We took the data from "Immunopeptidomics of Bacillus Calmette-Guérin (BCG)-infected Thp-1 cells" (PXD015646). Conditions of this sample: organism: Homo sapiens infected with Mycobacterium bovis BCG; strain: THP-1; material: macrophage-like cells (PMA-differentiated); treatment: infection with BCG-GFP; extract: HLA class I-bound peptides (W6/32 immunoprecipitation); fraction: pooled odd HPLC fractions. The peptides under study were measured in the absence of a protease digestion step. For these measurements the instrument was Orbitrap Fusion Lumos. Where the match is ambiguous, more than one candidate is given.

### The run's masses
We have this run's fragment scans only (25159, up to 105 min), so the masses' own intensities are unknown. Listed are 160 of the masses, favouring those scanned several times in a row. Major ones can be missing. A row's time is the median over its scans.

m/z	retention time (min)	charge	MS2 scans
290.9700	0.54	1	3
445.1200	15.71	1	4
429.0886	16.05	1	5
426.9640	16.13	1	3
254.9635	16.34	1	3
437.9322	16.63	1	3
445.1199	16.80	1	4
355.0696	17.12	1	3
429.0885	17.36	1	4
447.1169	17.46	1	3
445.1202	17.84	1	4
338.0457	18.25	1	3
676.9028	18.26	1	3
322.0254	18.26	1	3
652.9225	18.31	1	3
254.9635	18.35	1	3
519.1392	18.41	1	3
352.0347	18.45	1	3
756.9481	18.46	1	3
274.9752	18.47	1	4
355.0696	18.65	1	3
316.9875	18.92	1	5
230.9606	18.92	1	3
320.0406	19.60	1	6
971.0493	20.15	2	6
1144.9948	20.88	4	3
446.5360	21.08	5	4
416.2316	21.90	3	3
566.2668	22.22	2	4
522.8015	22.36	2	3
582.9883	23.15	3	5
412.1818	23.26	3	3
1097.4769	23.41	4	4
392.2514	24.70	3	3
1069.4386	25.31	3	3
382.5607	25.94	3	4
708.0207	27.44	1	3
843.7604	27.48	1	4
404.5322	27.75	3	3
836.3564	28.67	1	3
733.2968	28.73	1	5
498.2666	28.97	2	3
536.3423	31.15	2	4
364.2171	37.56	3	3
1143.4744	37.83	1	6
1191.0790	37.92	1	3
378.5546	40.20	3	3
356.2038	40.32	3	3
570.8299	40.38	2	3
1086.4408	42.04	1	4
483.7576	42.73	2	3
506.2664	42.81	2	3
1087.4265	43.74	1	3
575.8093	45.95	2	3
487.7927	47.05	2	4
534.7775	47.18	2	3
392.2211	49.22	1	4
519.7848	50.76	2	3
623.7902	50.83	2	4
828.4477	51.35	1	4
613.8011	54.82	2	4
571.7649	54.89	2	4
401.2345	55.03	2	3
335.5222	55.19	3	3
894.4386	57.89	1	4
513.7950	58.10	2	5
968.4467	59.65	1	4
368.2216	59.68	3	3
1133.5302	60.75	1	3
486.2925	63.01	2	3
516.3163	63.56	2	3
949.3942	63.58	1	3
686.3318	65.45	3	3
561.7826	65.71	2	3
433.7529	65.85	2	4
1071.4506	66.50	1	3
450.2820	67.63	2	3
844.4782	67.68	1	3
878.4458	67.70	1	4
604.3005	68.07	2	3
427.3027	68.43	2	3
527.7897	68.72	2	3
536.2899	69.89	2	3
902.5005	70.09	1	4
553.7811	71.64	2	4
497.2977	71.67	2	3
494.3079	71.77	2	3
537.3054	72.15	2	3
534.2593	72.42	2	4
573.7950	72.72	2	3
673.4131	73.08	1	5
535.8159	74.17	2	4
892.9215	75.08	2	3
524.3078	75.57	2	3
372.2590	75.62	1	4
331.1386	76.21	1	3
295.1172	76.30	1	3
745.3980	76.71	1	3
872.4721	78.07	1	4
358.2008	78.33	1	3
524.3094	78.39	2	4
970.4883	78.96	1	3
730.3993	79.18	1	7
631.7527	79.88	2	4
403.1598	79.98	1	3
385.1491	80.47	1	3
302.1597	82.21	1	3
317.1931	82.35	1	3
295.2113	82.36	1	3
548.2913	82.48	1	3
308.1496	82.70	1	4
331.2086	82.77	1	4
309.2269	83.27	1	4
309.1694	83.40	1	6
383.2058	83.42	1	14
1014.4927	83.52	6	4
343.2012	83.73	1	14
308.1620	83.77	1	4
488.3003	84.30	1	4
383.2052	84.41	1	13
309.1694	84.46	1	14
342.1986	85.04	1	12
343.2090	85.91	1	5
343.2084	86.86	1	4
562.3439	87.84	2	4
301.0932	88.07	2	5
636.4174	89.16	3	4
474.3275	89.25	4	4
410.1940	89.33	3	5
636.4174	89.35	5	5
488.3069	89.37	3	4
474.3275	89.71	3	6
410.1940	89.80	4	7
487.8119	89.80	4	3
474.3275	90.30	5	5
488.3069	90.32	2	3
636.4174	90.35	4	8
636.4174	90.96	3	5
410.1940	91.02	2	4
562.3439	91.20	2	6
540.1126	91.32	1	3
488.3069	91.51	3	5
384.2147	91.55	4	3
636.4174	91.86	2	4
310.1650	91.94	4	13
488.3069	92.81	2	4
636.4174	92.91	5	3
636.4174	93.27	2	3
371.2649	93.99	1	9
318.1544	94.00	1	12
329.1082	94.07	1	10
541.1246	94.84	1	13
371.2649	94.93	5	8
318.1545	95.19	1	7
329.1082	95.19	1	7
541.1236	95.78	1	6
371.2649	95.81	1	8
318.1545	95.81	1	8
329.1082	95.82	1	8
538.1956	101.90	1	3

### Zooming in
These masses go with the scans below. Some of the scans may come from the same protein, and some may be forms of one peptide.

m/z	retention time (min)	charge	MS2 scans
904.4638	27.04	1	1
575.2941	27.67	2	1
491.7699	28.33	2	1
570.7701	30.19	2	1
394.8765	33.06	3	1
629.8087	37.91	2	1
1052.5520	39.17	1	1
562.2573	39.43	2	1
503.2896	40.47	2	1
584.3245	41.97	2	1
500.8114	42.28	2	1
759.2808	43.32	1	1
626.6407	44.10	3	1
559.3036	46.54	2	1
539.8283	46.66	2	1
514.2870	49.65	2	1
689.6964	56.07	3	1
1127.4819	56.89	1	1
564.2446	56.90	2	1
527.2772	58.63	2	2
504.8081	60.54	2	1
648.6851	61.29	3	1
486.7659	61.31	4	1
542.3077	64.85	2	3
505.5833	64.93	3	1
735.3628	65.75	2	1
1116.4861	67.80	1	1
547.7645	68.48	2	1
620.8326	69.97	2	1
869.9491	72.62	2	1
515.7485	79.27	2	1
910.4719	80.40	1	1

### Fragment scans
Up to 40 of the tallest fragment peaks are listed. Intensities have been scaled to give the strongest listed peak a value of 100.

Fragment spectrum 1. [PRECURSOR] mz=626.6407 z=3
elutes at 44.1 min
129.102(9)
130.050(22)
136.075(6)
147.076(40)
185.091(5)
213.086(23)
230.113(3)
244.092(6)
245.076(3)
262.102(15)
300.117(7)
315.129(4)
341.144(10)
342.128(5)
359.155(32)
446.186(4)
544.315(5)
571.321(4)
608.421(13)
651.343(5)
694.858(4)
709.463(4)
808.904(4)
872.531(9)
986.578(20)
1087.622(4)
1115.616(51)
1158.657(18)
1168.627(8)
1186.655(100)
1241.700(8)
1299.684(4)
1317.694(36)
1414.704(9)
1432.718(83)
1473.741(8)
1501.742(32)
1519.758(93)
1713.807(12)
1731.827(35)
Peak identities:
| m/z | ion |
|---|---|
| 147.076 | y1 +Q |
| 262.102 | y2 +D |
| 359.155 | y3 +P |
| 446.186 | y4 +S |
| 608.421 | b5 |
| 709.463 | b6 +T |
| 872.531 | b7 +Y |
| 986.578 | b8 +N |
| 1115.616 | b9 +E |
| 1186.655 | b10 +A |
| 1317.694 | b11 +M |
| 1432.718 | b12 +D |
| 1519.758 | b13 +S |
| 808.904 | b14++ +P |
| 1731.827 | b15 +D |
| 130.050 | y1-NH3 |
| 244.092 | y2-H2O |
| 245.076 | y2-NH3 |
| 341.144 | y3-H2O |
| 342.128 | y3-NH3 |
| 1299.684 | b11-H2O |
| 1414.704 | b12-H2O |
| 1501.742 | b13-H2O |
| 1713.807 | b15-H2O |
| 1087.622 | a9 |
| 1158.657 | a10 |
| 185.091 | internal SP |
| 213.086 | internal PD |
| 300.117 | internal DSP |
| 315.129 | internal NEA |
| 136.075 | immonium Y |
Assignment: KPRIITYNEAMDSPDQ
Confidence in the match: 0.60
Not ruled out: PKRIITYNEAMDSPDQ (0.15); other (0.25)

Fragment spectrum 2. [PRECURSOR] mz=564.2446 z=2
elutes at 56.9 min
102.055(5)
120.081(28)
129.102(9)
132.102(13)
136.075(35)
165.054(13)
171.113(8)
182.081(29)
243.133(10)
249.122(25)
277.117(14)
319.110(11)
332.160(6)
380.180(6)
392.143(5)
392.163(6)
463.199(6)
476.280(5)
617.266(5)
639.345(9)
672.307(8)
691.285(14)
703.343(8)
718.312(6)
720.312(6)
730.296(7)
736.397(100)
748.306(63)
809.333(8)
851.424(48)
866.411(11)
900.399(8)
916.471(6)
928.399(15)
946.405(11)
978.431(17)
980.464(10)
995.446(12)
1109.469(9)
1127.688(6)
Peak identities:
| m/z | ion |
|---|---|
| 182.081 | y1 +Y |
| 380.180 | y3 +PT |
| 392.163 | b3 +MPY |
| 463.199 | b4 +A |
| 691.285 | b8 |
| 748.306 | b9 +G |
| 946.405 | b11 +PT |
| 718.312 | y9-H2O |
| 978.431 | y11-H2O |
| 730.296 | b9-H2O |
| 928.399 | b11-H2O |
| 720.312 | a9 |
| 332.160 | internal PYA |
| 136.075 | immonium Y |
Assignment: MPYAGGGGGPTY
Confidence in the match: 0.90
Not ruled out: none close
Protein: Serrate RNA effector molecule homolog (SRRT, Q9BXP5, Homo sapiens)

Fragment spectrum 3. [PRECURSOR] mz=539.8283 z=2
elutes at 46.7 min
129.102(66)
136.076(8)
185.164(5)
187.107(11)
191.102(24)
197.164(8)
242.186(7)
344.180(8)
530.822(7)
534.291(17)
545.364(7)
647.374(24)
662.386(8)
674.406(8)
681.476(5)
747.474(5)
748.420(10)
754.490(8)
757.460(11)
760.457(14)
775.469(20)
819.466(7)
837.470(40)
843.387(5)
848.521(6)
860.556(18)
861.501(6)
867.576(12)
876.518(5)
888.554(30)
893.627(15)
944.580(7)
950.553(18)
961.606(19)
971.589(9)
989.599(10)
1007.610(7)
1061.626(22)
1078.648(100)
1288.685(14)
Peak identities:
| m/z | ion |
|---|---|
| 191.102 | y2 +TA |
| 545.364 | y5 +KLL |
| 674.406 | y6 +E |
| 837.470 | y7 +Y |
| 950.553 | y8 +L |
| 242.186 | b2 +KL |
| 534.291 | b4 +YE |
| 662.386 | b5 +K |
| 775.469 | b6 +L |
| 888.554 | b7 +L |
| 989.599 | b8 +T |
| 819.466 | y7-H2O |
| 757.460 | b6-H2O |
| 971.589 | b8-H2O |
| 747.474 | a6 |
| 860.556 | a7 |
| 961.606 | a8 |
| 530.822 | p-H2O++ |
| 1078.648 | p |
| 136.076 | immonium Y |
Assignment: KLYEKLLTA
Confidence in the match: 0.99
Not ruled out: none close
Protein: E3 ubiquitin-protein ligase SMURF1 (SMURF1, Q9HCE7, Homo sapiens) (or a close relative)

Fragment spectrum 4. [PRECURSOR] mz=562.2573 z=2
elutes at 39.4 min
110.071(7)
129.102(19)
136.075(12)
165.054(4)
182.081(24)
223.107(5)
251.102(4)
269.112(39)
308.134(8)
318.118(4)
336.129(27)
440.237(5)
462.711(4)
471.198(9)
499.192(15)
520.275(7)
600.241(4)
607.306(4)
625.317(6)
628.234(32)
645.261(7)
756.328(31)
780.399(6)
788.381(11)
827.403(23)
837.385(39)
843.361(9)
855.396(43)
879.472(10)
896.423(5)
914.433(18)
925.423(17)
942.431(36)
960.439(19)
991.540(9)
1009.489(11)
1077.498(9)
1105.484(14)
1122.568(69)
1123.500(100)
Peak identities:
| m/z | ion |
|---|---|
| 182.081 | y1 +Y |
| 269.112 | y2 +S |
| 625.317 | y5 +EKV |
| 788.381 | y6 +Y |
| 336.129 | b3 +[Gln->pyro-Glu]-QSH |
| 499.192 | b4 +Y |
| 628.234 | b5 +E |
| 756.328 | b6 +K |
| 855.396 | b7 +V |
| 942.431 | b8 +S |
| 251.102 | y2-H2O |
| 607.306 | y5-H2O |
| 318.118 | b3-H2O |
| 837.385 | b7-H2O |
| 462.711 | b8-H2O++ |
| 308.134 | a3 |
| 471.198 | a4 |
| 600.241 | a5 |
| 827.403 | a7 |
| 914.433 | a8 |
| 1123.500 | p |
| 520.275 | internal YEKV |
| 110.071 | immonium H |
| 136.075 | immonium Y |
Assignment: [Gln->pyro-Glu]-QSHYEKVSY
Confidence in the match: 0.99
Not ruled out: none close
Protein: Integrator complex subunit 9 (INTS9, Q9NV88, Homo sapiens)

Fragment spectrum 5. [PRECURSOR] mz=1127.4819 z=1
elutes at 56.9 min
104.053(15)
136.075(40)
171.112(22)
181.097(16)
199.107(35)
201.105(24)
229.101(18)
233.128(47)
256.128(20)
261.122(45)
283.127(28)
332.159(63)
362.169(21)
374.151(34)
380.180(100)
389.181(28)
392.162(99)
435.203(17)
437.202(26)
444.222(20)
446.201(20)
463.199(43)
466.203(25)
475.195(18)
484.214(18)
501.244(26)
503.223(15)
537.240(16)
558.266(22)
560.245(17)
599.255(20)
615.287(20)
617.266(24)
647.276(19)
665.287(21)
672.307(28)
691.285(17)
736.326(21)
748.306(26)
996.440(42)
Same neutral mass as scan 2, at another charge and at about the same time. Shared peaks include scan 2's b3, b4, b8, b9 and y3.
Peak identities:
| m/z | ion |
|---|---|
| 283.127 | y2 +TY |
| 380.180 | y3 +P |
| 437.202 | y4 +G |
| 665.287 | y8 |
| 736.326 | y9 +A |
| 996.440 | y11 +PY |
| 229.101 | b2 +MP |
| 392.162 | b3 +Y |
| 463.199 | b4 +A |
| 691.285 | b8 |
| 748.306 | b9 +G |
| 362.169 | y3-H2O |
| 647.276 | y8-H2O |
| 201.105 | a2 |
| 435.203 | a4 |
| 171.112 | internal PT-CO |
| 181.097 | internal PT-H2O |
| 199.107 | internal PT |
| 233.128 | internal PY-CO |
| 256.128 | internal GPT |
| 261.122 | internal PY |
| 332.159 | internal PYA |
| 389.181 | internal PYAG |
| 446.201 | internal PYAGG |
| 503.223 | internal PYAGGG |
| 104.053 | immonium M |
| 136.075 | immonium Y |
Assignment: MPYAGGGGGPTY
Confidence in the match: 0.99
Not ruled out: none close
Protein: Serrate RNA effector molecule homolog (SRRT, Q9BXP5, Homo sapiens)

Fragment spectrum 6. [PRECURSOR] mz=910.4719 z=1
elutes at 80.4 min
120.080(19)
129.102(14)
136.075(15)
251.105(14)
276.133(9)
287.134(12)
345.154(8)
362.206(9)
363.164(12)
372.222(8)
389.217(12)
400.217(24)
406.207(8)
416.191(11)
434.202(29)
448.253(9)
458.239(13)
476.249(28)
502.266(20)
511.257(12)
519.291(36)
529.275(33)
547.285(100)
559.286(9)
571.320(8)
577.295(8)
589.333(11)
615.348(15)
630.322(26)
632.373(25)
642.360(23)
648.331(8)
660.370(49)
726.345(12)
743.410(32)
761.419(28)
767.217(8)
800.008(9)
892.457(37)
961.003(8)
Peak identities:
| m/z | ion |
|---|---|
| 251.105 | y2 +TM |
| 511.257 | y4 +FL |
| 726.345 | y7 +SGA |
| 400.217 | b5 |
| 547.285 | b6 +F |
| 660.370 | b7 +L |
| 761.419 | b8 +T |
| 529.275 | b6-H2O |
| 642.360 | b7-H2O |
| 743.410 | b8-H2O |
| 372.222 | a5 |
| 519.291 | a6 |
| 632.373 | a7 |
| 892.457 | p-H2O |
| 276.133 | internal GAF |
| 287.134 | internal ASGA |
| 362.206 | internal FLT |
| 363.164 | internal SGAF |
| 389.217 | internal GAFL |
| 120.080 | immonium F |
Assignment: IASGAFLTM
Confidence in the match: 0.95
Not ruled out: none close
Protein: Toll-like receptor 8 (TLR8, Q9NR97, Homo sapiens)

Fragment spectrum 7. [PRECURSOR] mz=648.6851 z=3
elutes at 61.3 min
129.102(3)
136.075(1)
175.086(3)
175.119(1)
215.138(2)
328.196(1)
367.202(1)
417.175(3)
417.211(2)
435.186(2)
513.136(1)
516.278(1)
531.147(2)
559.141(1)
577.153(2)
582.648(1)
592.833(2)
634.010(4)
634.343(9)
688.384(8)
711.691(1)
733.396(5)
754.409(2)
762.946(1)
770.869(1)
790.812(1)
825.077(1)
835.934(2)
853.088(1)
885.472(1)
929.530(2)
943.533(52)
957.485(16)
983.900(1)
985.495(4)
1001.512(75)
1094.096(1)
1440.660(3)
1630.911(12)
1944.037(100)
Peak identities:
| m/z | ion |
|---|---|
| 175.119 | y1 +R |
| 733.396 | y6 |
| 367.202 | y6++ |
| 943.533 | y8 +PI |
| 1630.911 | y13 |
| 582.648 | y14+++ +D |
| 1001.512 | b8 |
| 754.409 | b13++ |
| 835.934 | b14++ +Y |
| 885.472 | b15++ +V |
| 1944.037 | p |
| 136.075 | immonium Y |
Assignment: TPDIRRFDPIPAQYVR
Confidence in the match: 0.90
Not ruled out: none close
Protein: Neuropilin-2 (NRP2, O60462, Homo sapiens)

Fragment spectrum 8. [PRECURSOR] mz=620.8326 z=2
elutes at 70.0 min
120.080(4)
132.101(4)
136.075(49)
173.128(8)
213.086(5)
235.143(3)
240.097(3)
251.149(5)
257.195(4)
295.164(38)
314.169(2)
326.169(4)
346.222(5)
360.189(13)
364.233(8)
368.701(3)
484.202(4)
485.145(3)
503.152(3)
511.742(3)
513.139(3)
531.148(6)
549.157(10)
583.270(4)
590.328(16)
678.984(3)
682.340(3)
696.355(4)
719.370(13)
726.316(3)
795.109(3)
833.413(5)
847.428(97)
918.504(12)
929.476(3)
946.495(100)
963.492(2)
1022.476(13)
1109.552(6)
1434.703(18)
Peak identities:
| m/z | ion |
|---|---|
| 132.101 | y1 +L |
| 295.164 | y2 +Y |
| 251.149 | b2 +HL |
| 364.233 | b3 +L |
| 590.328 | b5 +PE |
| 719.370 | b6 +E |
| 360.189 | b6++ |
| 847.428 | b7 +Q |
| 946.495 | b8 +V |
| 1109.552 | b9 +Y |
| 346.222 | b3-H2O |
| 929.476 | b8-NH3 |
| 918.504 | a8 |
| 484.202 | internal PEEQ |
| 583.270 | internal PEEQV |
| 136.075 | immonium Y |
Assignment: HLLPEEQVYL
Confidence in the match: 0.99
Not ruled out: none close
Protein: E3 ubiquitin-protein ligase UBR5 (UBR5, O95071, Homo sapiens)

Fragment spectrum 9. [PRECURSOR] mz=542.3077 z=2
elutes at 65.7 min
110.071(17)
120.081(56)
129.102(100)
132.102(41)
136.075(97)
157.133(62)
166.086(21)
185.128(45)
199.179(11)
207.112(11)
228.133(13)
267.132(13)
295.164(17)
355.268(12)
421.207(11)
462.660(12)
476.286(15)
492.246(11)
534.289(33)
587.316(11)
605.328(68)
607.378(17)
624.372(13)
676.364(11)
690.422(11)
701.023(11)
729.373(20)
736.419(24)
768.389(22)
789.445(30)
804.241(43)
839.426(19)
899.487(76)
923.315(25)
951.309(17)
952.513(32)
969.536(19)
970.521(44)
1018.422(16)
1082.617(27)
Peak identities:
| m/z | ion |
|---|---|
| 132.102 | y1 +L |
| 295.164 | y2 +Y |
| 607.378 | y5 +KIA |
| 736.419 | y6 +E |
| 899.487 | y7 +Y |
| 970.521 | y8 +A |
| 185.128 | b2 +LA |
| 605.328 | b5 +YEK |
| 789.445 | b7 +IA |
| 952.513 | b8 +Y |
| 587.316 | b5-H2O |
| 157.133 | a2 |
| 421.207 | internal YEK |
| 476.286 | internal KIAY |
| 492.246 | internal AYEK |
| 534.289 | internal YEKI |
| 136.075 | immonium Y |
Assignment: LAYEKIAYL
Confidence in the match: 0.99
Not ruled out: none close
Protein: Anoctamin-3 (ANO3, Q9BYT9, Homo sapiens)

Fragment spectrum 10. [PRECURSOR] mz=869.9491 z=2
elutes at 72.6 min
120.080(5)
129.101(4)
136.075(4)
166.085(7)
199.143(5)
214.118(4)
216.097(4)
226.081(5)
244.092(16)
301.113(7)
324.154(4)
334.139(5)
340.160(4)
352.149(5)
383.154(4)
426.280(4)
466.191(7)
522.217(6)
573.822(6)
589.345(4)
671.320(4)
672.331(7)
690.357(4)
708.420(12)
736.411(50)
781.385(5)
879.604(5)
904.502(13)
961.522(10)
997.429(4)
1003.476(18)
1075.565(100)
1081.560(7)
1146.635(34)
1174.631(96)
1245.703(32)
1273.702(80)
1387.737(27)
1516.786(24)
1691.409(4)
Peak identities:
| m/z | ion |
|---|---|
| 166.085 | y1 +F |
| 352.149 | y3 +EG |
| 466.191 | y4 +N |
| 1003.476 | y10 |
| 199.143 | b2 +VV |
| 426.280 | b4 +AR |
| 589.345 | b5 +Y |
| 736.411 | b6 +F |
| 904.502 | b8 +PA |
| 961.522 | b9 +G |
| 1075.565 | b10 +N |
| 1174.631 | b11 +V |
| 1273.702 | b12 +V |
| 1387.737 | b13 +N |
| 1516.786 | b14 +E |
| 334.139 | y3-H2O |
| 708.420 | a6 |
| 1146.635 | a11 |
| 1245.703 | a12 |
| 214.118 | internal NV |
| 216.097 | internal NE-CO |
| 226.081 | internal NE-H2O |
| 244.092 | internal NE |
| 301.113 | internal NEG |
| 340.160 | internal PAGN |
| 120.080 | immonium F |
| 136.075 | immonium Y |
Assignment: VVARYFPAGNVVNEGF
Confidence in the match: 0.99
Not ruled out: none close
Protein: Golgi-associated plant pathogenesis-related protein 1 (GLIPR2, Q9H4G4, Homo sapiens)

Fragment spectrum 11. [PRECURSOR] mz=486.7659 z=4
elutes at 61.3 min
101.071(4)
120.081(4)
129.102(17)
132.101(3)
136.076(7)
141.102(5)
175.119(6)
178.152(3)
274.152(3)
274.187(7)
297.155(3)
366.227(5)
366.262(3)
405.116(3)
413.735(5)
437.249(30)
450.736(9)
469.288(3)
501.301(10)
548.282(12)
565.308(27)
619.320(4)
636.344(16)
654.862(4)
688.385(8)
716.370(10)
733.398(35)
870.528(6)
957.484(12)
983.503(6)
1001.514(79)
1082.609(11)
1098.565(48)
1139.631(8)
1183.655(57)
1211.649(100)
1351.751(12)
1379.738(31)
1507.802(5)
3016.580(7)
Same neutral mass as scan 7, in a different charge state and at about the same time. Shared peaks include scan 7's b8, y1 and y6.
Peak identities:
| m/z | ion |
|---|---|
| 175.119 | y1 +R |
| 274.187 | y2 +V |
| 437.249 | y3 +Y |
| 565.308 | y4 +Q |
| 636.344 | y5 +A |
| 733.398 | y6 +P |
| 1001.514 | b8 |
| 1098.565 | b9 +P |
| 1211.649 | b10 +I |
| 654.862 | b11++ +P |
| 1379.738 | b12 +A |
| 1507.802 | b13 +Q |
| 548.282 | y4-NH3 |
| 619.320 | y5-NH3 |
| 716.370 | y6-NH3 |
| 983.503 | b8-H2O |
| 1183.655 | a10 |
| 1351.751 | a12 |
| 297.155 | internal PAQ |
| 101.071 | immonium Q |
| 120.081 | immonium F |
| 136.076 | immonium Y |
Assignment: TPDIRRFDPIPAQYVR
Confidence in the match: 0.99
Not ruled out: none close
Protein: Neuropilin-2 (NRP2, O60462, Homo sapiens)

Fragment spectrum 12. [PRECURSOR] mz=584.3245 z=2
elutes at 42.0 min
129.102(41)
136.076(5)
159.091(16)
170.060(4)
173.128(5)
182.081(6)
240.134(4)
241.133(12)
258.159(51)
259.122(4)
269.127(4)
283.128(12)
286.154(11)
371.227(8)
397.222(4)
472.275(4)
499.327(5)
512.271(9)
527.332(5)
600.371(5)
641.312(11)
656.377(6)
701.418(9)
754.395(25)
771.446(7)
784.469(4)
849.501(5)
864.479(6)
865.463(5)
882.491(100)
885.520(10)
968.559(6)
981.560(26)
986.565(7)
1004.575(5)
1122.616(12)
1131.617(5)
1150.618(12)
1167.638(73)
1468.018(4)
Peak identities:
| m/z | ion |
|---|---|
| 182.081 | y1 +Y |
| 283.128 | y2 +T |
| 512.271 | y4 +KT |
| 641.312 | y5 +E |
| 754.395 | y6 +L |
| 882.491 | y7 +K |
| 981.560 | y8 +V |
| 286.154 | b2 +WV |
| 527.332 | b4 +KL |
| 656.377 | b5 +E |
| 784.469 | b6 +K |
| 885.520 | b7 +T |
| 986.565 | b8 +T |
| 864.479 | y7-H2O |
| 865.463 | y7-NH3 |
| 397.222 | b3-NH3 |
| 968.559 | b8-H2O |
| 258.159 | a2 |
| 1167.638 | p |
| 371.227 | internal KLE |
| 472.275 | internal LEKT |
| 499.327 | internal KLEK |
| 136.076 | immonium Y |
| 159.091 | immonium W |
Assignment: WVKLEKTTY
Confidence in the match: 0.99
Not ruled out: none close
Protein: ADP-sugar pyrophosphatase (NUDT5, Q9UKK9, Homo sapiens)

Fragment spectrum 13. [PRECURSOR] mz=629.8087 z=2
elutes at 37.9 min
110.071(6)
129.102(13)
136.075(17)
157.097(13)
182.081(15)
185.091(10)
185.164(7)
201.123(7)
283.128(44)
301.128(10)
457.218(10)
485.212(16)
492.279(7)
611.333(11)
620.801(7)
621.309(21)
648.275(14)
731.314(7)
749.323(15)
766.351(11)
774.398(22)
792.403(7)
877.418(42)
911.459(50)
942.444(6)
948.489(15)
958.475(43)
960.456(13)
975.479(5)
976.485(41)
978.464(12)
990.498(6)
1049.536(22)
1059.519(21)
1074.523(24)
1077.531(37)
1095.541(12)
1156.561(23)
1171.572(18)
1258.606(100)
Peak identities:
| m/z | ion |
|---|---|
| 182.081 | y1 +Y |
| 283.128 | y2 +T |
| 611.333 | y5 +TKV |
| 774.398 | y6 +Y |
| 911.459 | y7 +H |
| 1074.523 | y8 +Y |
| 1171.572 | y9 +P |
| 185.091 | b2 +SP |
| 485.212 | b4 +YH |
| 648.275 | b5 +Y |
| 749.323 | b6 +T |
| 877.418 | b7 +K |
| 976.485 | b8 +V |
| 1077.531 | b9 +T |
| 492.279 | y4-H2O |
| 731.314 | b6-H2O |
| 958.475 | b8-H2O |
| 1059.519 | b9-H2O |
| 157.097 | a2 |
| 457.218 | a4 |
| 948.489 | a8 |
| 1049.536 | a9 |
| 620.801 | p-H2O++ |
| 1258.606 | p |
| 201.123 | internal VT |
| 301.128 | internal YH |
| 110.071 | immonium H |
| 136.075 | immonium Y |
Assignment: SPYHYTKVTY
Confidence in the match: 0.99
Not ruled out: none close
Protein: Cytosolic phospholipase A2 beta (PLA2G4B, P0C869, Homo sapiens)

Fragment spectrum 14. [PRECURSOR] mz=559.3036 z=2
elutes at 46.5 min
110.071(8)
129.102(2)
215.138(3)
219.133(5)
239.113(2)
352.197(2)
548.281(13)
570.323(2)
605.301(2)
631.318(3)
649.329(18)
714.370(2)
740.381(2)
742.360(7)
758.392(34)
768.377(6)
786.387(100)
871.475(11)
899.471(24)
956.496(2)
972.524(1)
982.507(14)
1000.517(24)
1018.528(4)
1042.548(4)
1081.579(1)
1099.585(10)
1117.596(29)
Peak identities:
| m/z | ion |
|---|---|
| 219.133 | y2 +TV |
| 570.323 | y5 +THI |
| 548.281 | b4 |
| 649.329 | b5 +T |
| 786.387 | b6 +H |
| 899.471 | b7 +I |
| 1000.517 | b8 +T |
| 631.318 | b5-H2O |
| 768.377 | b6-H2O |
| 982.507 | b8-H2O |
| 758.392 | a6 |
| 871.475 | a7 |
| 972.524 | a8 |
| 1117.596 | p |
| 215.138 | internal IT |
| 239.113 | internal TH |
| 352.197 | internal THI |
| 110.071 | immonium H |
Assignment: RLYDTHITV
Confidence in the match: 0.99
Not ruled out: none close
Protein: Ubiquitin carboxyl-terminal hydrolase 11 (USP11, P51784, Homo sapiens)

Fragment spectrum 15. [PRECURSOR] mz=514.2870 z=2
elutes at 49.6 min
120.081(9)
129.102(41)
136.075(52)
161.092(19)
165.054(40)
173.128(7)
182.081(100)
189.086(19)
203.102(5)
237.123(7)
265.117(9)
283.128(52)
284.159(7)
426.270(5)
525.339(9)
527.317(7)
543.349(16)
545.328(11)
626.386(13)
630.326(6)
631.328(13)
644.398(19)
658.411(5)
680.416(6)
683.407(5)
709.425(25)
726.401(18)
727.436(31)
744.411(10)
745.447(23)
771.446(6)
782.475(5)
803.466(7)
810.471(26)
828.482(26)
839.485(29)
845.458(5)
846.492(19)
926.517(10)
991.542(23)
Peak identities:
| m/z | ion |
|---|---|
| 182.081 | y1 +Y |
| 283.128 | y2 +T |
| 726.401 | y6 |
| 839.485 | y7 +I |
| 926.517 | y8 +S |
| 189.086 | b2 +TS |
| 543.349 | b5 +IKL |
| 644.398 | b6 +T |
| 745.447 | b7 +T |
| 846.492 | b8 +T |
| 265.117 | y2-H2O |
| 284.159 | b3-H2O |
| 525.339 | b5-H2O |
| 626.386 | b6-H2O |
| 727.436 | b7-H2O |
| 828.482 | b8-H2O |
| 161.092 | a2 |
| 203.102 | internal TT |
| 136.075 | immonium Y |
Assignment: TSIKLTTTY
Confidence in the match: 0.99
Not ruled out: none close
Protein: HMG domain-containing protein 3 (HMGXB3, Q12766, Homo sapiens)

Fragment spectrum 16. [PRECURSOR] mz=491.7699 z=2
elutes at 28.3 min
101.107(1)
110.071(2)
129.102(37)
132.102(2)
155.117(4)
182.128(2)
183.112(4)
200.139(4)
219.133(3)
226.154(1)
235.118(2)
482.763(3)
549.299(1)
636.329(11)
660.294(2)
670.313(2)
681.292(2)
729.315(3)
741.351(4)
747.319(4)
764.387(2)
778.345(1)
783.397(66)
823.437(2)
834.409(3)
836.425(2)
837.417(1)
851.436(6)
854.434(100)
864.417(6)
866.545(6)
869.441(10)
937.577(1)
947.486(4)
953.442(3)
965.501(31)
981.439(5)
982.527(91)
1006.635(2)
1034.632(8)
Peak identities:
| m/z | ion |
|---|---|
| 132.102 | y1 +L |
| 219.133 | y2 +S |
| 549.299 | y5 +RSS |
| 636.329 | y6 +S |
| 783.397 | y7 +F |
| 854.434 | y8 +A |
| 200.139 | b2 +KA |
| 851.436 | b8 |
| 836.425 | y8-H2O |
| 182.128 | b2-H2O |
| 183.112 | b2-NH3 |
| 834.409 | b8-NH3 |
| 101.107 | a1 |
| 823.437 | a8 |
| 482.763 | p-H2O++ |
| 982.527 | p |
Assignment: KAFSRSSSL
Confidence in the match: 0.99
Not ruled out: none close
Protein: Zinc finger protein 805 (ZNF805, Q5CZA5, Homo sapiens) (or a close relative)

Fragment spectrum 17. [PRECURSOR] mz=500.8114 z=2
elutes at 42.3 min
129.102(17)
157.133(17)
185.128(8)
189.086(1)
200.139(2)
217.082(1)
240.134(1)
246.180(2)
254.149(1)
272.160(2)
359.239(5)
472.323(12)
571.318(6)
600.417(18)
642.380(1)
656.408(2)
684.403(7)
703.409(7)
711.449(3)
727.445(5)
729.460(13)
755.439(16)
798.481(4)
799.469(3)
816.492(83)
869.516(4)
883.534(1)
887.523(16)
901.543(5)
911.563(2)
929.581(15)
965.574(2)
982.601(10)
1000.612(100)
Peak identities:
| m/z | ion |
|---|---|
| 359.239 | y3 +ARL |
| 472.323 | y4 +L |
| 600.417 | y5 +K |
| 729.460 | y6 +E |
| 816.492 | y7 +S |
| 929.581 | y8 +L |
| 185.128 | b2 +AL |
| 272.160 | b3 +S |
| 642.380 | b6 +EKL |
| 869.516 | b8 +AR |
| 711.449 | y6-H2O |
| 798.481 | y7-H2O |
| 799.469 | y7-NH3 |
| 911.563 | y8-H2O |
| 254.149 | b3-H2O |
| 157.133 | a2 |
| 1000.612 | p |
| 189.086 | internal SE-CO |
| 217.082 | internal SE |
Assignment: ALSEKLARL
Confidence in the match: 0.99
Not ruled out: none close
Protein: HAUS augmin-like complex subunit 1 (HAUS1, Q96CS2, Homo sapiens)

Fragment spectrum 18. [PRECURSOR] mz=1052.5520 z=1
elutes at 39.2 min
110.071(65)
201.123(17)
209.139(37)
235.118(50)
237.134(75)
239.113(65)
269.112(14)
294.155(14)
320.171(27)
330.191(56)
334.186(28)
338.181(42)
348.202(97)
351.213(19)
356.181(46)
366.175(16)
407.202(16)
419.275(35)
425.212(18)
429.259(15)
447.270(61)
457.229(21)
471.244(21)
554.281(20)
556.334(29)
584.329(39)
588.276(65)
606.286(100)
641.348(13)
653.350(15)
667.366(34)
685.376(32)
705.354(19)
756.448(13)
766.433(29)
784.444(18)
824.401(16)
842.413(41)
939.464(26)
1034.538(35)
Peak identities:
| m/z | ion |
|---|---|
| 269.112 | y2 +SY |
| 606.286 | y5 +HTV |
| 705.354 | y6 +V |
| 842.413 | y7 +H |
| 939.464 | y8 +P |
| 348.202 | b3 +LPH |
| 447.270 | b4 +V |
| 584.329 | b5 +H |
| 685.376 | b6 +T |
| 784.444 | b7 +V |
| 588.276 | y5-H2O |
| 824.401 | y7-H2O |
| 429.259 | b4-H2O |
| 667.366 | b6-H2O |
| 766.433 | b7-H2O |
| 419.275 | a4 |
| 556.334 | a5 |
| 756.448 | a7 |
| 1034.538 | p-H2O |
| 201.123 | internal TV |
| 209.139 | internal HV-CO |
| 235.118 | internal PH |
| 237.134 | internal HV |
| 239.113 | internal HT |
| 320.171 | internal VHT-H2O |
| 334.186 | internal PHV |
| 338.181 | internal VHT |
| 425.212 | internal HTVS |
| 471.244 | internal PHVH |
| 110.071 | immonium H |
Assignment: LPHVHTVSY
Confidence in the match: 0.99
Not ruled out: none close
Protein: Tripeptidyl-peptidase 1 (TPP1, O14773, Homo sapiens)

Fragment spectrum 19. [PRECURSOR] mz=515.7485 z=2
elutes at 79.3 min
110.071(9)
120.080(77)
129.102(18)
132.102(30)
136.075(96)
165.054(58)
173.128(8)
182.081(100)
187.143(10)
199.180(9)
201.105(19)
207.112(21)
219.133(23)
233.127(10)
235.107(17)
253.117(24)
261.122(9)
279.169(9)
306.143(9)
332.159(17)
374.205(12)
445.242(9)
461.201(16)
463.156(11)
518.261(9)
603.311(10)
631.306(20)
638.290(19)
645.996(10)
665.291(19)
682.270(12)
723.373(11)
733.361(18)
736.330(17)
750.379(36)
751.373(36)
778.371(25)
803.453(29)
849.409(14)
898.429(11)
Peak identities:
| m/z | ion |
|---|---|
| 182.081 | y1 +Y |
| 253.117 | y2 +A |
| 374.205 | b3 +LPY |
| 445.242 | b4 +A |
| 631.306 | b6 +EG |
| 778.371 | b7 +F |
| 849.409 | b8 +A |
| 235.107 | y2-H2O |
| 603.311 | a6 |
| 750.379 | a7 |
| 233.127 | internal PY-CO |
| 261.122 | internal PY |
| 332.159 | internal PYA |
| 461.201 | internal PYAE |
| 665.291 | internal PYAEGF |
| 120.080 | immonium F |
| 136.075 | immonium Y |
Assignment: LPYAEGFAY
Confidence in the match: 0.99
Not ruled out: none close
Protein: ETS translocation variant 5 (ETV5, P41161, Homo sapiens)

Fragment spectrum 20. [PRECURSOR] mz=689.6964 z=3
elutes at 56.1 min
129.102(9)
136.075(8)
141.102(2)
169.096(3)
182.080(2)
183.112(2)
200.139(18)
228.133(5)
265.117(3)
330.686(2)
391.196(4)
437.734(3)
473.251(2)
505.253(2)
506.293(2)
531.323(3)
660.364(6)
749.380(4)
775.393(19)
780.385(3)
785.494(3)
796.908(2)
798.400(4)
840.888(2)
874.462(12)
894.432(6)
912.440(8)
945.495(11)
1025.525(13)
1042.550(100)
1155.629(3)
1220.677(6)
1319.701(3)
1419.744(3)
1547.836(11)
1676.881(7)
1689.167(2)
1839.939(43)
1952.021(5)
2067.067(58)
Peak identities:
| m/z | ion |
|---|---|
| 531.323 | y4 |
| 660.364 | y5 +E |
| 330.686 | y5++ |
| 775.393 | y6 +D |
| 874.462 | y7 +V |
| 437.734 | y7++ |
| 945.495 | y8 +A |
| 473.251 | y8++ |
| 1042.550 | y9 +P |
| 1155.629 | y10 +L |
| 1419.744 | y12 +TY |
| 1547.836 | y13 +K |
| 1676.881 | y14 +E |
| 1839.939 | y15 +Y |
| 228.133 | b2 +NL |
| 391.196 | b3 +Y |
| 749.380 | b6 +EKT |
| 912.440 | b7 +Y |
| 1025.525 | b8 +L |
| 894.432 | b7-H2O |
| 200.139 | a2 |
| 2067.067 | p |
| 141.102 | internal PA-CO |
| 169.096 | internal PA |
| 265.117 | internal TY |
| 506.293 | internal KTYL |
| 136.075 | immonium Y |
Assignment: NLYEKTYLPAVDEKLRD
Confidence in the match: 0.99
Not ruled out: none close
Protein: Apolipoprotein C-II (APOC2, P02655, Homo sapiens)

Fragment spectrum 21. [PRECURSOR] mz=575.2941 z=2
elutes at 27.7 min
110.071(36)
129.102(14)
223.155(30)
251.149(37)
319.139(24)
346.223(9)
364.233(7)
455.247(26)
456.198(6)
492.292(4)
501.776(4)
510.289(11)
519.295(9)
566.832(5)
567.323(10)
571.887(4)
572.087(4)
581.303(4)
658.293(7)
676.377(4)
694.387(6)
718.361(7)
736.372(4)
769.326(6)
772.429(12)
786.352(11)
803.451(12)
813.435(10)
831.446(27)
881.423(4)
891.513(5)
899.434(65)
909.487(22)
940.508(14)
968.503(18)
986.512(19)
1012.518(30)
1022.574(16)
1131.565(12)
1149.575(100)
Peak identities:
| m/z | ion |
|---|---|
| 319.139 | y2 +HY |
| 456.198 | y3 +H |
| 658.293 | y5 +TT |
| 786.352 | y6 +Q |
| 899.434 | y7 +I |
| 1012.518 | y8 +L |
| 251.149 | b2 +HL |
| 364.233 | b3 +I |
| 492.292 | b4 +Q |
| 694.387 | b6 +TT |
| 831.446 | b7 +H |
| 968.503 | b8 +H |
| 769.326 | y6-NH3 |
| 881.423 | y7-H2O |
| 346.223 | b3-H2O |
| 676.377 | b6-H2O |
| 813.435 | b7-H2O |
| 223.155 | a2 |
| 803.451 | a7 |
| 940.508 | a8 |
| 1149.575 | p |
| 110.071 | immonium H |
Assignment: HLIQTTHHY
Confidence in the match: 0.99
Not ruled out: none close
Protein: RNA helicase aquarius (AQR, O60306, Homo sapiens)
Likely interfering peptide: KLHQRVEQL/2 at m/z 575.84, with y6 772.429, b7 891.513, y7 909.487, y8 1022.574

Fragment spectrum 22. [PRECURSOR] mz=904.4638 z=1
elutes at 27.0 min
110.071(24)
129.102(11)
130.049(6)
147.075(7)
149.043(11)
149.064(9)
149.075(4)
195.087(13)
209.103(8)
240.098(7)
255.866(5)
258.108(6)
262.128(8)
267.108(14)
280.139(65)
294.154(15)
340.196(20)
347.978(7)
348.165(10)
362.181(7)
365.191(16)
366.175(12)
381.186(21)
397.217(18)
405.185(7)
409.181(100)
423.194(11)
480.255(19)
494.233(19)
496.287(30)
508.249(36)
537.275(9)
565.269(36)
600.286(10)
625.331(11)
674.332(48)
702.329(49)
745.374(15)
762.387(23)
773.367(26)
Peak identities:
| m/z | ion |
|---|---|
| 340.196 | y3 +HAL |
| 397.217 | y4 +G |
| 496.287 | y5 +V |
| 625.331 | y6 +E |
| 762.387 | y7 +H |
| 280.139 | b3 +AAH |
| 409.181 | b4 +E |
| 508.249 | b5 +V |
| 565.269 | b6 +G |
| 702.329 | b7 +H |
| 773.367 | b8 +A |
| 381.186 | a4 |
| 480.255 | a5 |
| 537.275 | a6 |
| 674.332 | a7 |
| 745.374 | a8 |
| 195.087 | internal GH |
| 209.103 | internal AH |
| 267.108 | internal HE |
| 294.154 | internal VGH |
| 348.165 | internal HEV-H2O |
| 365.191 | internal VGHA |
| 366.175 | internal HEV |
| 423.194 | internal HEVG |
| 110.071 | immonium H |
Assignment: AAHEVGHAL
Confidence in the match: 0.99
Not ruled out: none close
Protein: Matrix metalloproteinase-19 (MMP19, Q99542, Homo sapiens)

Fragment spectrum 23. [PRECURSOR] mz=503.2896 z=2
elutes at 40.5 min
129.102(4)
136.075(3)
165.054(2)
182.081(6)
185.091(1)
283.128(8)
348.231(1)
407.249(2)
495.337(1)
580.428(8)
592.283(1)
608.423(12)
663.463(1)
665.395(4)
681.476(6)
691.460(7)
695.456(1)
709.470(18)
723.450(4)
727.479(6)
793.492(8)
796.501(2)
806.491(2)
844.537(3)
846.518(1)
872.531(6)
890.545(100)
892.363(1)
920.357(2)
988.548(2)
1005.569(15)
Peak identities:
| m/z | ion |
|---|---|
| 182.081 | y1 +Y |
| 283.128 | y2 +T |
| 665.395 | y5 +RII |
| 793.492 | y6 +K |
| 890.545 | y7 +P |
| 723.450 | b6 |
| 872.531 | y7-H2O |
| 806.491 | b7-H2O |
| 185.091 | a2 |
| 695.456 | a6 |
| 1005.569 | p |
| 495.337 | internal PKRI |
| 608.423 | internal PKRII |
| 709.470 | internal PKRIIT |
| 136.075 | immonium Y |
Assignment: DPKRIITY
Confidence in the match: 0.99
Not ruled out: none close
Protein: FMR1-interacting protein NUFIP2 (NUFIP2, Q7Z417, Homo sapiens)

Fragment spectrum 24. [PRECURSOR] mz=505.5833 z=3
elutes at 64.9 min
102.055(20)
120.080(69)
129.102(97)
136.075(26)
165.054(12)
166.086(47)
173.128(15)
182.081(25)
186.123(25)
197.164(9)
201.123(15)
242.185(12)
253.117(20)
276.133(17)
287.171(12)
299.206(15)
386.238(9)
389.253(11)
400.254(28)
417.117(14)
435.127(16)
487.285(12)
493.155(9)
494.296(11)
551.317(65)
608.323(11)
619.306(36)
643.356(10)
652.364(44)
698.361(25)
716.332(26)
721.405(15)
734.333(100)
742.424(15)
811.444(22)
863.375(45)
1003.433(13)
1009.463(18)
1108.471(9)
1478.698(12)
Peak identities:
| m/z | ion |
|---|---|
| 166.086 | y1 +F |
| 253.117 | y2 +S |
| 494.296 | y4 +KI |
| 551.317 | y5 +G |
| 652.364 | y6 +T |
| 242.185 | b2 +KL |
| 389.253 | b3 +F |
| 619.306 | b5 +DD |
| 734.333 | b6 +D |
| 863.375 | b7 +E |
| 1108.471 | y10-H2O |
| 186.123 | b3-H2O++ |
| 1003.433 | b9-H2O |
| 173.128 | internal IS-CO |
| 201.123 | internal IS |
| 287.171 | internal TGK |
| 299.206 | internal GKI |
| 386.238 | internal GKIS |
| 400.254 | internal TGKI |
| 493.155 | internal FDDD |
| 102.055 | immonium E |
| 120.080 | immonium F |
Assignment: KLFDDDETGKISF
Confidence in the match: 0.99
Not ruled out: none close
Protein: Centrin-2 (CETN2, P41208, Homo sapiens)

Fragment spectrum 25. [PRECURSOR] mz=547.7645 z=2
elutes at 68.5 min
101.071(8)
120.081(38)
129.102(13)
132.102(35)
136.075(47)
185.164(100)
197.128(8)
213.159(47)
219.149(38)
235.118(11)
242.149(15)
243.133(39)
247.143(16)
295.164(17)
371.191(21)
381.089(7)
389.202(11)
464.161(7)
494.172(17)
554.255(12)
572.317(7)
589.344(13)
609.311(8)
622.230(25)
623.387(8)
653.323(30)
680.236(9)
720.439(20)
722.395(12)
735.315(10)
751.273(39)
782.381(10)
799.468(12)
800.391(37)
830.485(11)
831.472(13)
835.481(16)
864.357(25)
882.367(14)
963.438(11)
Peak identities: none made
Assignment: unassigned

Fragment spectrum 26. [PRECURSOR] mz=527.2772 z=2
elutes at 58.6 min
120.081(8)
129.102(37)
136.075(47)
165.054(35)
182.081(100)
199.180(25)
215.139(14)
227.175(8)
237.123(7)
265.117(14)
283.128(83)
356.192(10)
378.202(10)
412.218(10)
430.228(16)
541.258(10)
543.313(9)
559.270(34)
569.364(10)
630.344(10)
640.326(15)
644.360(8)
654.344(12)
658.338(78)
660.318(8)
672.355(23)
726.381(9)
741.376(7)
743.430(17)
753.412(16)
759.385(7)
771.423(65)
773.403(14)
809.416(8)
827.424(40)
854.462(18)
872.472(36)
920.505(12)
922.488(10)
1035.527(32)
Peak identities:
| m/z | ion |
|---|---|
| 182.081 | y1 +Y |
| 283.128 | y2 +T |
| 430.228 | b4 |
| 559.270 | b5 +E |
| 658.338 | b6 +V |
| 771.423 | b7 +L |
| 872.472 | b8 +T |
| 265.117 | y2-H2O |
| 378.202 | y3-H2O |
| 920.505 | y8-H2O |
| 412.218 | b4-H2O |
| 541.258 | b5-H2O |
| 640.326 | b6-H2O |
| 753.412 | b7-H2O |
| 854.462 | b8-H2O |
| 630.344 | a6 |
| 743.430 | a7 |
| 215.139 | internal LT |
| 136.075 | immonium Y |
Assignment: DSKVEVLTY
Confidence in the match: 0.99
Not ruled out: none close
Protein: Sorting nexin-7 (SNX7, Q9UNH6, Homo sapiens)

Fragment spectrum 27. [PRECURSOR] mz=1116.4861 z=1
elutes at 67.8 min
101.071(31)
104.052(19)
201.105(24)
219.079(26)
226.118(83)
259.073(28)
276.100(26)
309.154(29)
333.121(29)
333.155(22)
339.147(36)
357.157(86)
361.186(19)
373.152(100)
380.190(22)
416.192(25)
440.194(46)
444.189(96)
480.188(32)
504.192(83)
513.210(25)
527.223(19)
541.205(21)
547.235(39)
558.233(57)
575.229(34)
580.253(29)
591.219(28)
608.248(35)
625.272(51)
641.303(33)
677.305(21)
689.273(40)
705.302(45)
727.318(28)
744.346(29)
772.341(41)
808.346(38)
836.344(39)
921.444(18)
Peak identities:
| m/z | ion |
|---|---|
| 357.157 | b3 +MPQ |
| 504.192 | b4 +M[Oxidation] |
| 575.229 | b5 +A |
| 689.273 | b6 +N |
| 836.344 | b7 +F |
| 921.444 | y8-CH4SO |
| 440.194 | b4-CH4SO |
| 625.272 | b6-CH4SO |
| 772.341 | b7-CH4SO |
| 201.105 | a2 |
| 547.235 | a5 |
| 808.346 | a7 |
| 333.121 | internal M[Oxidation]AN |
| 333.155 | internal ANF |
| 361.186 | internal NFV |
| 373.152 | internal PQM[Oxidation] |
| 444.189 | internal PQM[Oxidation]A |
| 480.188 | internal M[Oxidation]ANF |
| 558.233 | internal PQM[Oxidation]AN |
| 705.302 | internal PQM[Oxidation]ANF |
| 101.071 | immonium Q |
| 104.052 | immonium M |
Assignment: MPQM[Oxidation]ANFVY
Confidence in the match: 0.98
Not ruled out: none close
Protein: RNA helicase aquarius (AQR, O60306, Homo sapiens)

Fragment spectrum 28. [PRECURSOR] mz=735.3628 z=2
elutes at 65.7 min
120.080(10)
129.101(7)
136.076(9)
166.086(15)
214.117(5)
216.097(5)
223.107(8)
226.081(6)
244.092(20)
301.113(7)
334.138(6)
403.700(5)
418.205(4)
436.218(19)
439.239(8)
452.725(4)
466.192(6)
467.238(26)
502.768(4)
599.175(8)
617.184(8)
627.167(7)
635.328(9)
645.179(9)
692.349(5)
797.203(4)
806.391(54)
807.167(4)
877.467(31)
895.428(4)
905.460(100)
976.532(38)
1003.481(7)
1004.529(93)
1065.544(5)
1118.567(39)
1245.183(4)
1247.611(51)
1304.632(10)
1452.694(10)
Compared with scan 10, the neutral mass is about 269.17 Da lighter. Shared peaks include scan 10's y1, y4 and y10. Shifted by that mass: scan 10's b6 to 467.238 (b3 here), b8 to 635.328 (b5 here), b9 to 692.349 (b6 here), b10 to 806.391 (b7 here), b11 to 905.460 (b8 here).
Peak identities:
| m/z | ion |
|---|---|
| 166.086 | y1 +F |
| 223.107 | y2 +G |
| 466.192 | y4 +NE |
| 1003.481 | y10 |
| 467.238 | b3 +RYF |
| 635.328 | b5 +PA |
| 692.349 | b6 +G |
| 806.391 | b7 +N |
| 403.700 | b7++ |
| 905.460 | b8 +V |
| 1004.529 | b9 +V |
| 502.768 | b9++ |
| 1118.567 | b10 +N |
| 1247.611 | b11 +E |
| 1304.632 | b12 +G |
| 334.138 | y3-H2O |
| 439.239 | a3 |
| 877.467 | a8 |
| 976.532 | a9 |
| 214.117 | internal NV |
| 216.097 | internal NE-CO |
| 226.081 | internal NE-H2O |
| 244.092 | internal NE |
| 301.113 | internal NEG |
| 120.080 | immonium F |
| 136.076 | immonium Y |
Assignment: RYFPAGNVVNEGF
Confidence in the match: 0.99
Not ruled out: none close
Protein: Golgi-associated plant pathogenesis-related protein 1 (GLIPR2, Q9H4G4, Homo sapiens)

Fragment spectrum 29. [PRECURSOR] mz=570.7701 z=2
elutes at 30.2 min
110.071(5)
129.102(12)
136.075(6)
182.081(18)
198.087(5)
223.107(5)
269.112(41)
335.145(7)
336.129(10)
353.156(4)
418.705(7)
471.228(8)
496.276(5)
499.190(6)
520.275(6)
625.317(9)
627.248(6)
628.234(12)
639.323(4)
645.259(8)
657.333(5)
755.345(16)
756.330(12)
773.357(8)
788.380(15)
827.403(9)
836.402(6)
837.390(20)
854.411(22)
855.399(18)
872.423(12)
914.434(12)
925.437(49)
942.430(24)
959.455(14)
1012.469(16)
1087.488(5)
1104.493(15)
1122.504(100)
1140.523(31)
Relative to scan 4, this peptide measures about 17.03 Da heavier. Recurring here: scan 4's y1, y2, y5 and y6. Shifted by that mass: scan 4's b3 to 353.156, b5 to 645.259, b6 to 773.357, b7 to 872.423, b8 to 959.455.
Peak identities:
| m/z | ion |
|---|---|
| 182.081 | y1 +Y |
| 269.112 | y2 +S |
| 496.276 | y4 +KV |
| 625.317 | y5 +E |
| 788.380 | y6 +Y |
| 925.437 | y7 +H |
| 1012.469 | y8 +S |
| 353.156 | b3 +QSH |
| 645.259 | b5 +YE |
| 773.357 | b6 +K |
| 872.423 | b7 +V |
| 959.455 | b8 +S |
| 198.087 | b2-H2O |
| 335.145 | b3-H2O |
| 336.129 | b3-NH3 |
| 499.190 | b4-NH3 |
| 627.248 | b5-H2O |
| 628.234 | b5-NH3 |
| 755.345 | b6-H2O |
| 756.330 | b6-NH3 |
| 854.411 | b7-H2O |
| 855.399 | b7-NH3 |
| 942.430 | b8-NH3 |
| 471.228 | b8-H2O++ |
| 1140.523 | p |
| 520.275 | internal YEKV |
| 110.071 | immonium H |
| 136.075 | immonium Y |
Assignment: QSHYEKVSY
Confidence in the match: 0.99
Not ruled out: none close
Protein: Integrator complex subunit 9 (INTS9, Q9NV88, Homo sapiens)

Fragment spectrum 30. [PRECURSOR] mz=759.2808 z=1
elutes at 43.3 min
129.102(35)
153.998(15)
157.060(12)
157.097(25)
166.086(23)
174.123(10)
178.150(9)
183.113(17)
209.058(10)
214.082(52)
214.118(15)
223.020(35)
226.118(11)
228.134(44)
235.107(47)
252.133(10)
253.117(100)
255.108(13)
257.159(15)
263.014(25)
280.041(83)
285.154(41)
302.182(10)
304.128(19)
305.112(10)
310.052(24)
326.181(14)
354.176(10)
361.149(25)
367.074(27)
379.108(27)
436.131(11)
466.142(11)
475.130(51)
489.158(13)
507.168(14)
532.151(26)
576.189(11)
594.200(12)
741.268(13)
Peak identities:
| m/z | ion |
|---|---|
| 166.086 | y1 +F |
| 253.117 | y2 +S |
| 507.168 | b5 |
| 594.200 | b6 +S |
| 235.107 | y2-H2O |
| 489.158 | b5-H2O |
| 576.189 | b6-H2O |
| 741.268 | p-H2O |
Assignment: MC[Carbamidomethyl]ASGSF
Confidence in the match: 0.60
Not ruled out: MM[Oxidation]GGGGSF (0.15); M[Oxidation]MGGGGSF (0.05); other (0.20)

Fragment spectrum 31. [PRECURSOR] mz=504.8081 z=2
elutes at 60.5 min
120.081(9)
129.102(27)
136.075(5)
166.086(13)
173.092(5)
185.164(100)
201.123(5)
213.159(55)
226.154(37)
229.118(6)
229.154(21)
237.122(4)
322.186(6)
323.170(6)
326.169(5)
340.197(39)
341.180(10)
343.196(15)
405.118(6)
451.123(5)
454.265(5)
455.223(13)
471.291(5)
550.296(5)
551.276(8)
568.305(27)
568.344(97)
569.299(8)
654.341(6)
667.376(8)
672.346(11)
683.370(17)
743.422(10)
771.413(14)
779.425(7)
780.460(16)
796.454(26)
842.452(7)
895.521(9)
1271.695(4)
Peak identities:
| m/z | ion |
|---|---|
| 229.154 | y2 +PL |
| 343.196 | y3 +N |
| 471.291 | y4 +K |
| 568.344 | y5 +P |
| 683.370 | y6 +D |
| 796.454 | y7 +I |
| 895.521 | y8 +V |
| 213.159 | b2 +IV |
| 780.460 | b7 |
| 326.169 | y3-NH3 |
| 454.265 | y4-NH3 |
| 779.425 | y7-NH3 |
| 185.164 | a2 |
| 201.123 | internal ID-CO |
| 226.154 | internal PK |
| 229.118 | internal ID |
| 340.197 | internal PKN |
| 341.180 | internal DPK |
| 455.223 | internal DPKN |
Assignment: IVIDPKNPL
Confidence in the match: 0.99
Not ruled out: none close
Protein: Cell division cycle protein 27 homolog (CDC27, P30260, Homo sapiens)

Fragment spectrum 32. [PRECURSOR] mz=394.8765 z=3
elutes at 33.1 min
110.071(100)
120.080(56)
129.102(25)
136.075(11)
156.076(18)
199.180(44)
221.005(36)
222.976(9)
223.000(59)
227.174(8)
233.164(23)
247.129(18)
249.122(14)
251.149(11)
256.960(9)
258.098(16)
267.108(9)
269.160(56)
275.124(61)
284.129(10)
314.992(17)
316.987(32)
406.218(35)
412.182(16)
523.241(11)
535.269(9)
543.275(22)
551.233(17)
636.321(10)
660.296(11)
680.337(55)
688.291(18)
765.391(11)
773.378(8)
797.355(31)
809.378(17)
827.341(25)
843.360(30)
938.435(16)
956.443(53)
Peak identities:
| m/z | ion |
|---|---|
| 269.160 | y2 +HL |
| 406.218 | y3 +H |
| 543.275 | y4 +H |
| 680.337 | y5 +H |
| 809.378 | y6 +E |
| 956.443 | y7 +F |
| 535.269 | y8++ +L |
| 227.174 | b2 +LL |
| 251.149 | y2-H2O |
| 938.435 | y7-H2O |
| 199.180 | a2 |
| 247.129 | internal HH-CO |
| 267.108 | internal EH |
| 275.124 | internal HH |
| 412.182 | internal HHH |
| 551.233 | internal FEHH |
| 110.071 | immonium H |
| 120.080 | immonium F |
Assignment: LLFEHHHHL
Confidence in the match: 0.99
Not ruled out: none close
Protein: AP-4 complex accessory subunit RUSC1 (RUSC1, Q9BVN2, Homo sapiens)

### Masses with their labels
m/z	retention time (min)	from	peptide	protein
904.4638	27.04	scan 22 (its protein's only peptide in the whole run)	AAHEVGHAL	MMP19 (rests on one peptide)
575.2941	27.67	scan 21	HLIQTTHHY	AQR
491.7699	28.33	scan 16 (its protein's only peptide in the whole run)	KAFSRSSSL	ZNF805 (or a close relative) (rests on one peptide)
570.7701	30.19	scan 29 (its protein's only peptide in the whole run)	QSHYEKVSY	INTS9 (rests on one peptide)
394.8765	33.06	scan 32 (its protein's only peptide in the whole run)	LLFEHHHHL	RUSC1 (rests on one peptide)
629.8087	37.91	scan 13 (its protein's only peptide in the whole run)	SPYHYTKVTY	PLA2G4B (rests on one peptide)
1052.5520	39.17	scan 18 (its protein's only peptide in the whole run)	LPHVHTVSY	TPP1 (rests on one peptide)
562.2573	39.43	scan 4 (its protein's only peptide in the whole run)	[Gln->pyro-Glu]-QSHYEKVSY	INTS9 (rests on one peptide)
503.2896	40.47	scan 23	DPKRIITY	NUFIP2
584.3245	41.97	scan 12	WVKLEKTTY	NUDT5
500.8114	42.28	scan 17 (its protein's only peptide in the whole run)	ALSEKLARL	HAUS1 (rests on one peptide)
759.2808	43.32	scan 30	MC[Carbamidomethyl]ASGSF (uncertain)	-
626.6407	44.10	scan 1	KPRIITYNEAMDSPDQ (uncertain)	-
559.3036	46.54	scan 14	RLYDTHITV	USP11
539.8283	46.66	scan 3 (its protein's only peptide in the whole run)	KLYEKLLTA	SMURF1 (or a close relative) (rests on one peptide)
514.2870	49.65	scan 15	TSIKLTTTY	HMGXB3
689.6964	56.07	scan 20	NLYEKTYLPAVDEKLRD	APOC2
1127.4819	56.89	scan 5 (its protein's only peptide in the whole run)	MPYAGGGGGPTY	SRRT (rests on one peptide)
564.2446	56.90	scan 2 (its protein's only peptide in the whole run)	MPYAGGGGGPTY	SRRT (rests on one peptide)
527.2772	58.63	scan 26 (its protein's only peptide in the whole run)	DSKVEVLTY	SNX7 (rests on one peptide)
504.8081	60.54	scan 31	IVIDPKNPL	CDC27
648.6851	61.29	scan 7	TPDIRRFDPIPAQYVR	NRP2
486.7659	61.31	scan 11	TPDIRRFDPIPAQYVR	NRP2
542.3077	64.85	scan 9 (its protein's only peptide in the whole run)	LAYEKIAYL	ANO3 (rests on one peptide)
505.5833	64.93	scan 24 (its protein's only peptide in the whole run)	KLFDDDETGKISF	CETN2 (rests on one peptide)
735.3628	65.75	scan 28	RYFPAGNVVNEGF	GLIPR2
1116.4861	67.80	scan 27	MPQM[Oxidation]ANFVY	AQR
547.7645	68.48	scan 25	no label	-
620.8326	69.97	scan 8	HLLPEEQVYL	UBR5
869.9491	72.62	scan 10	VVARYFPAGNVVNEGF	GLIPR2
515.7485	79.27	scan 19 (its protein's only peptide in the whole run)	LPYAEGFAY	ETV5 (rests on one peptide)
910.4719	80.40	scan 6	IASGAFLTM	TLR8

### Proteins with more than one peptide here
- Scans 10 and 28: 2 peptides of Golgi-associated plant pathogenesis-related protein 1 (GLIPR2, Q9H4G4, Homo sapiens). These scans cover residues 129-144 of its 154 residues.
- Scans 21 and 27: 2 peptides of RNA helicase aquarius (AQR, O60306, Homo sapiens). These scans cover residues 1358-1366 and 1371-1379 of its 1485 residues.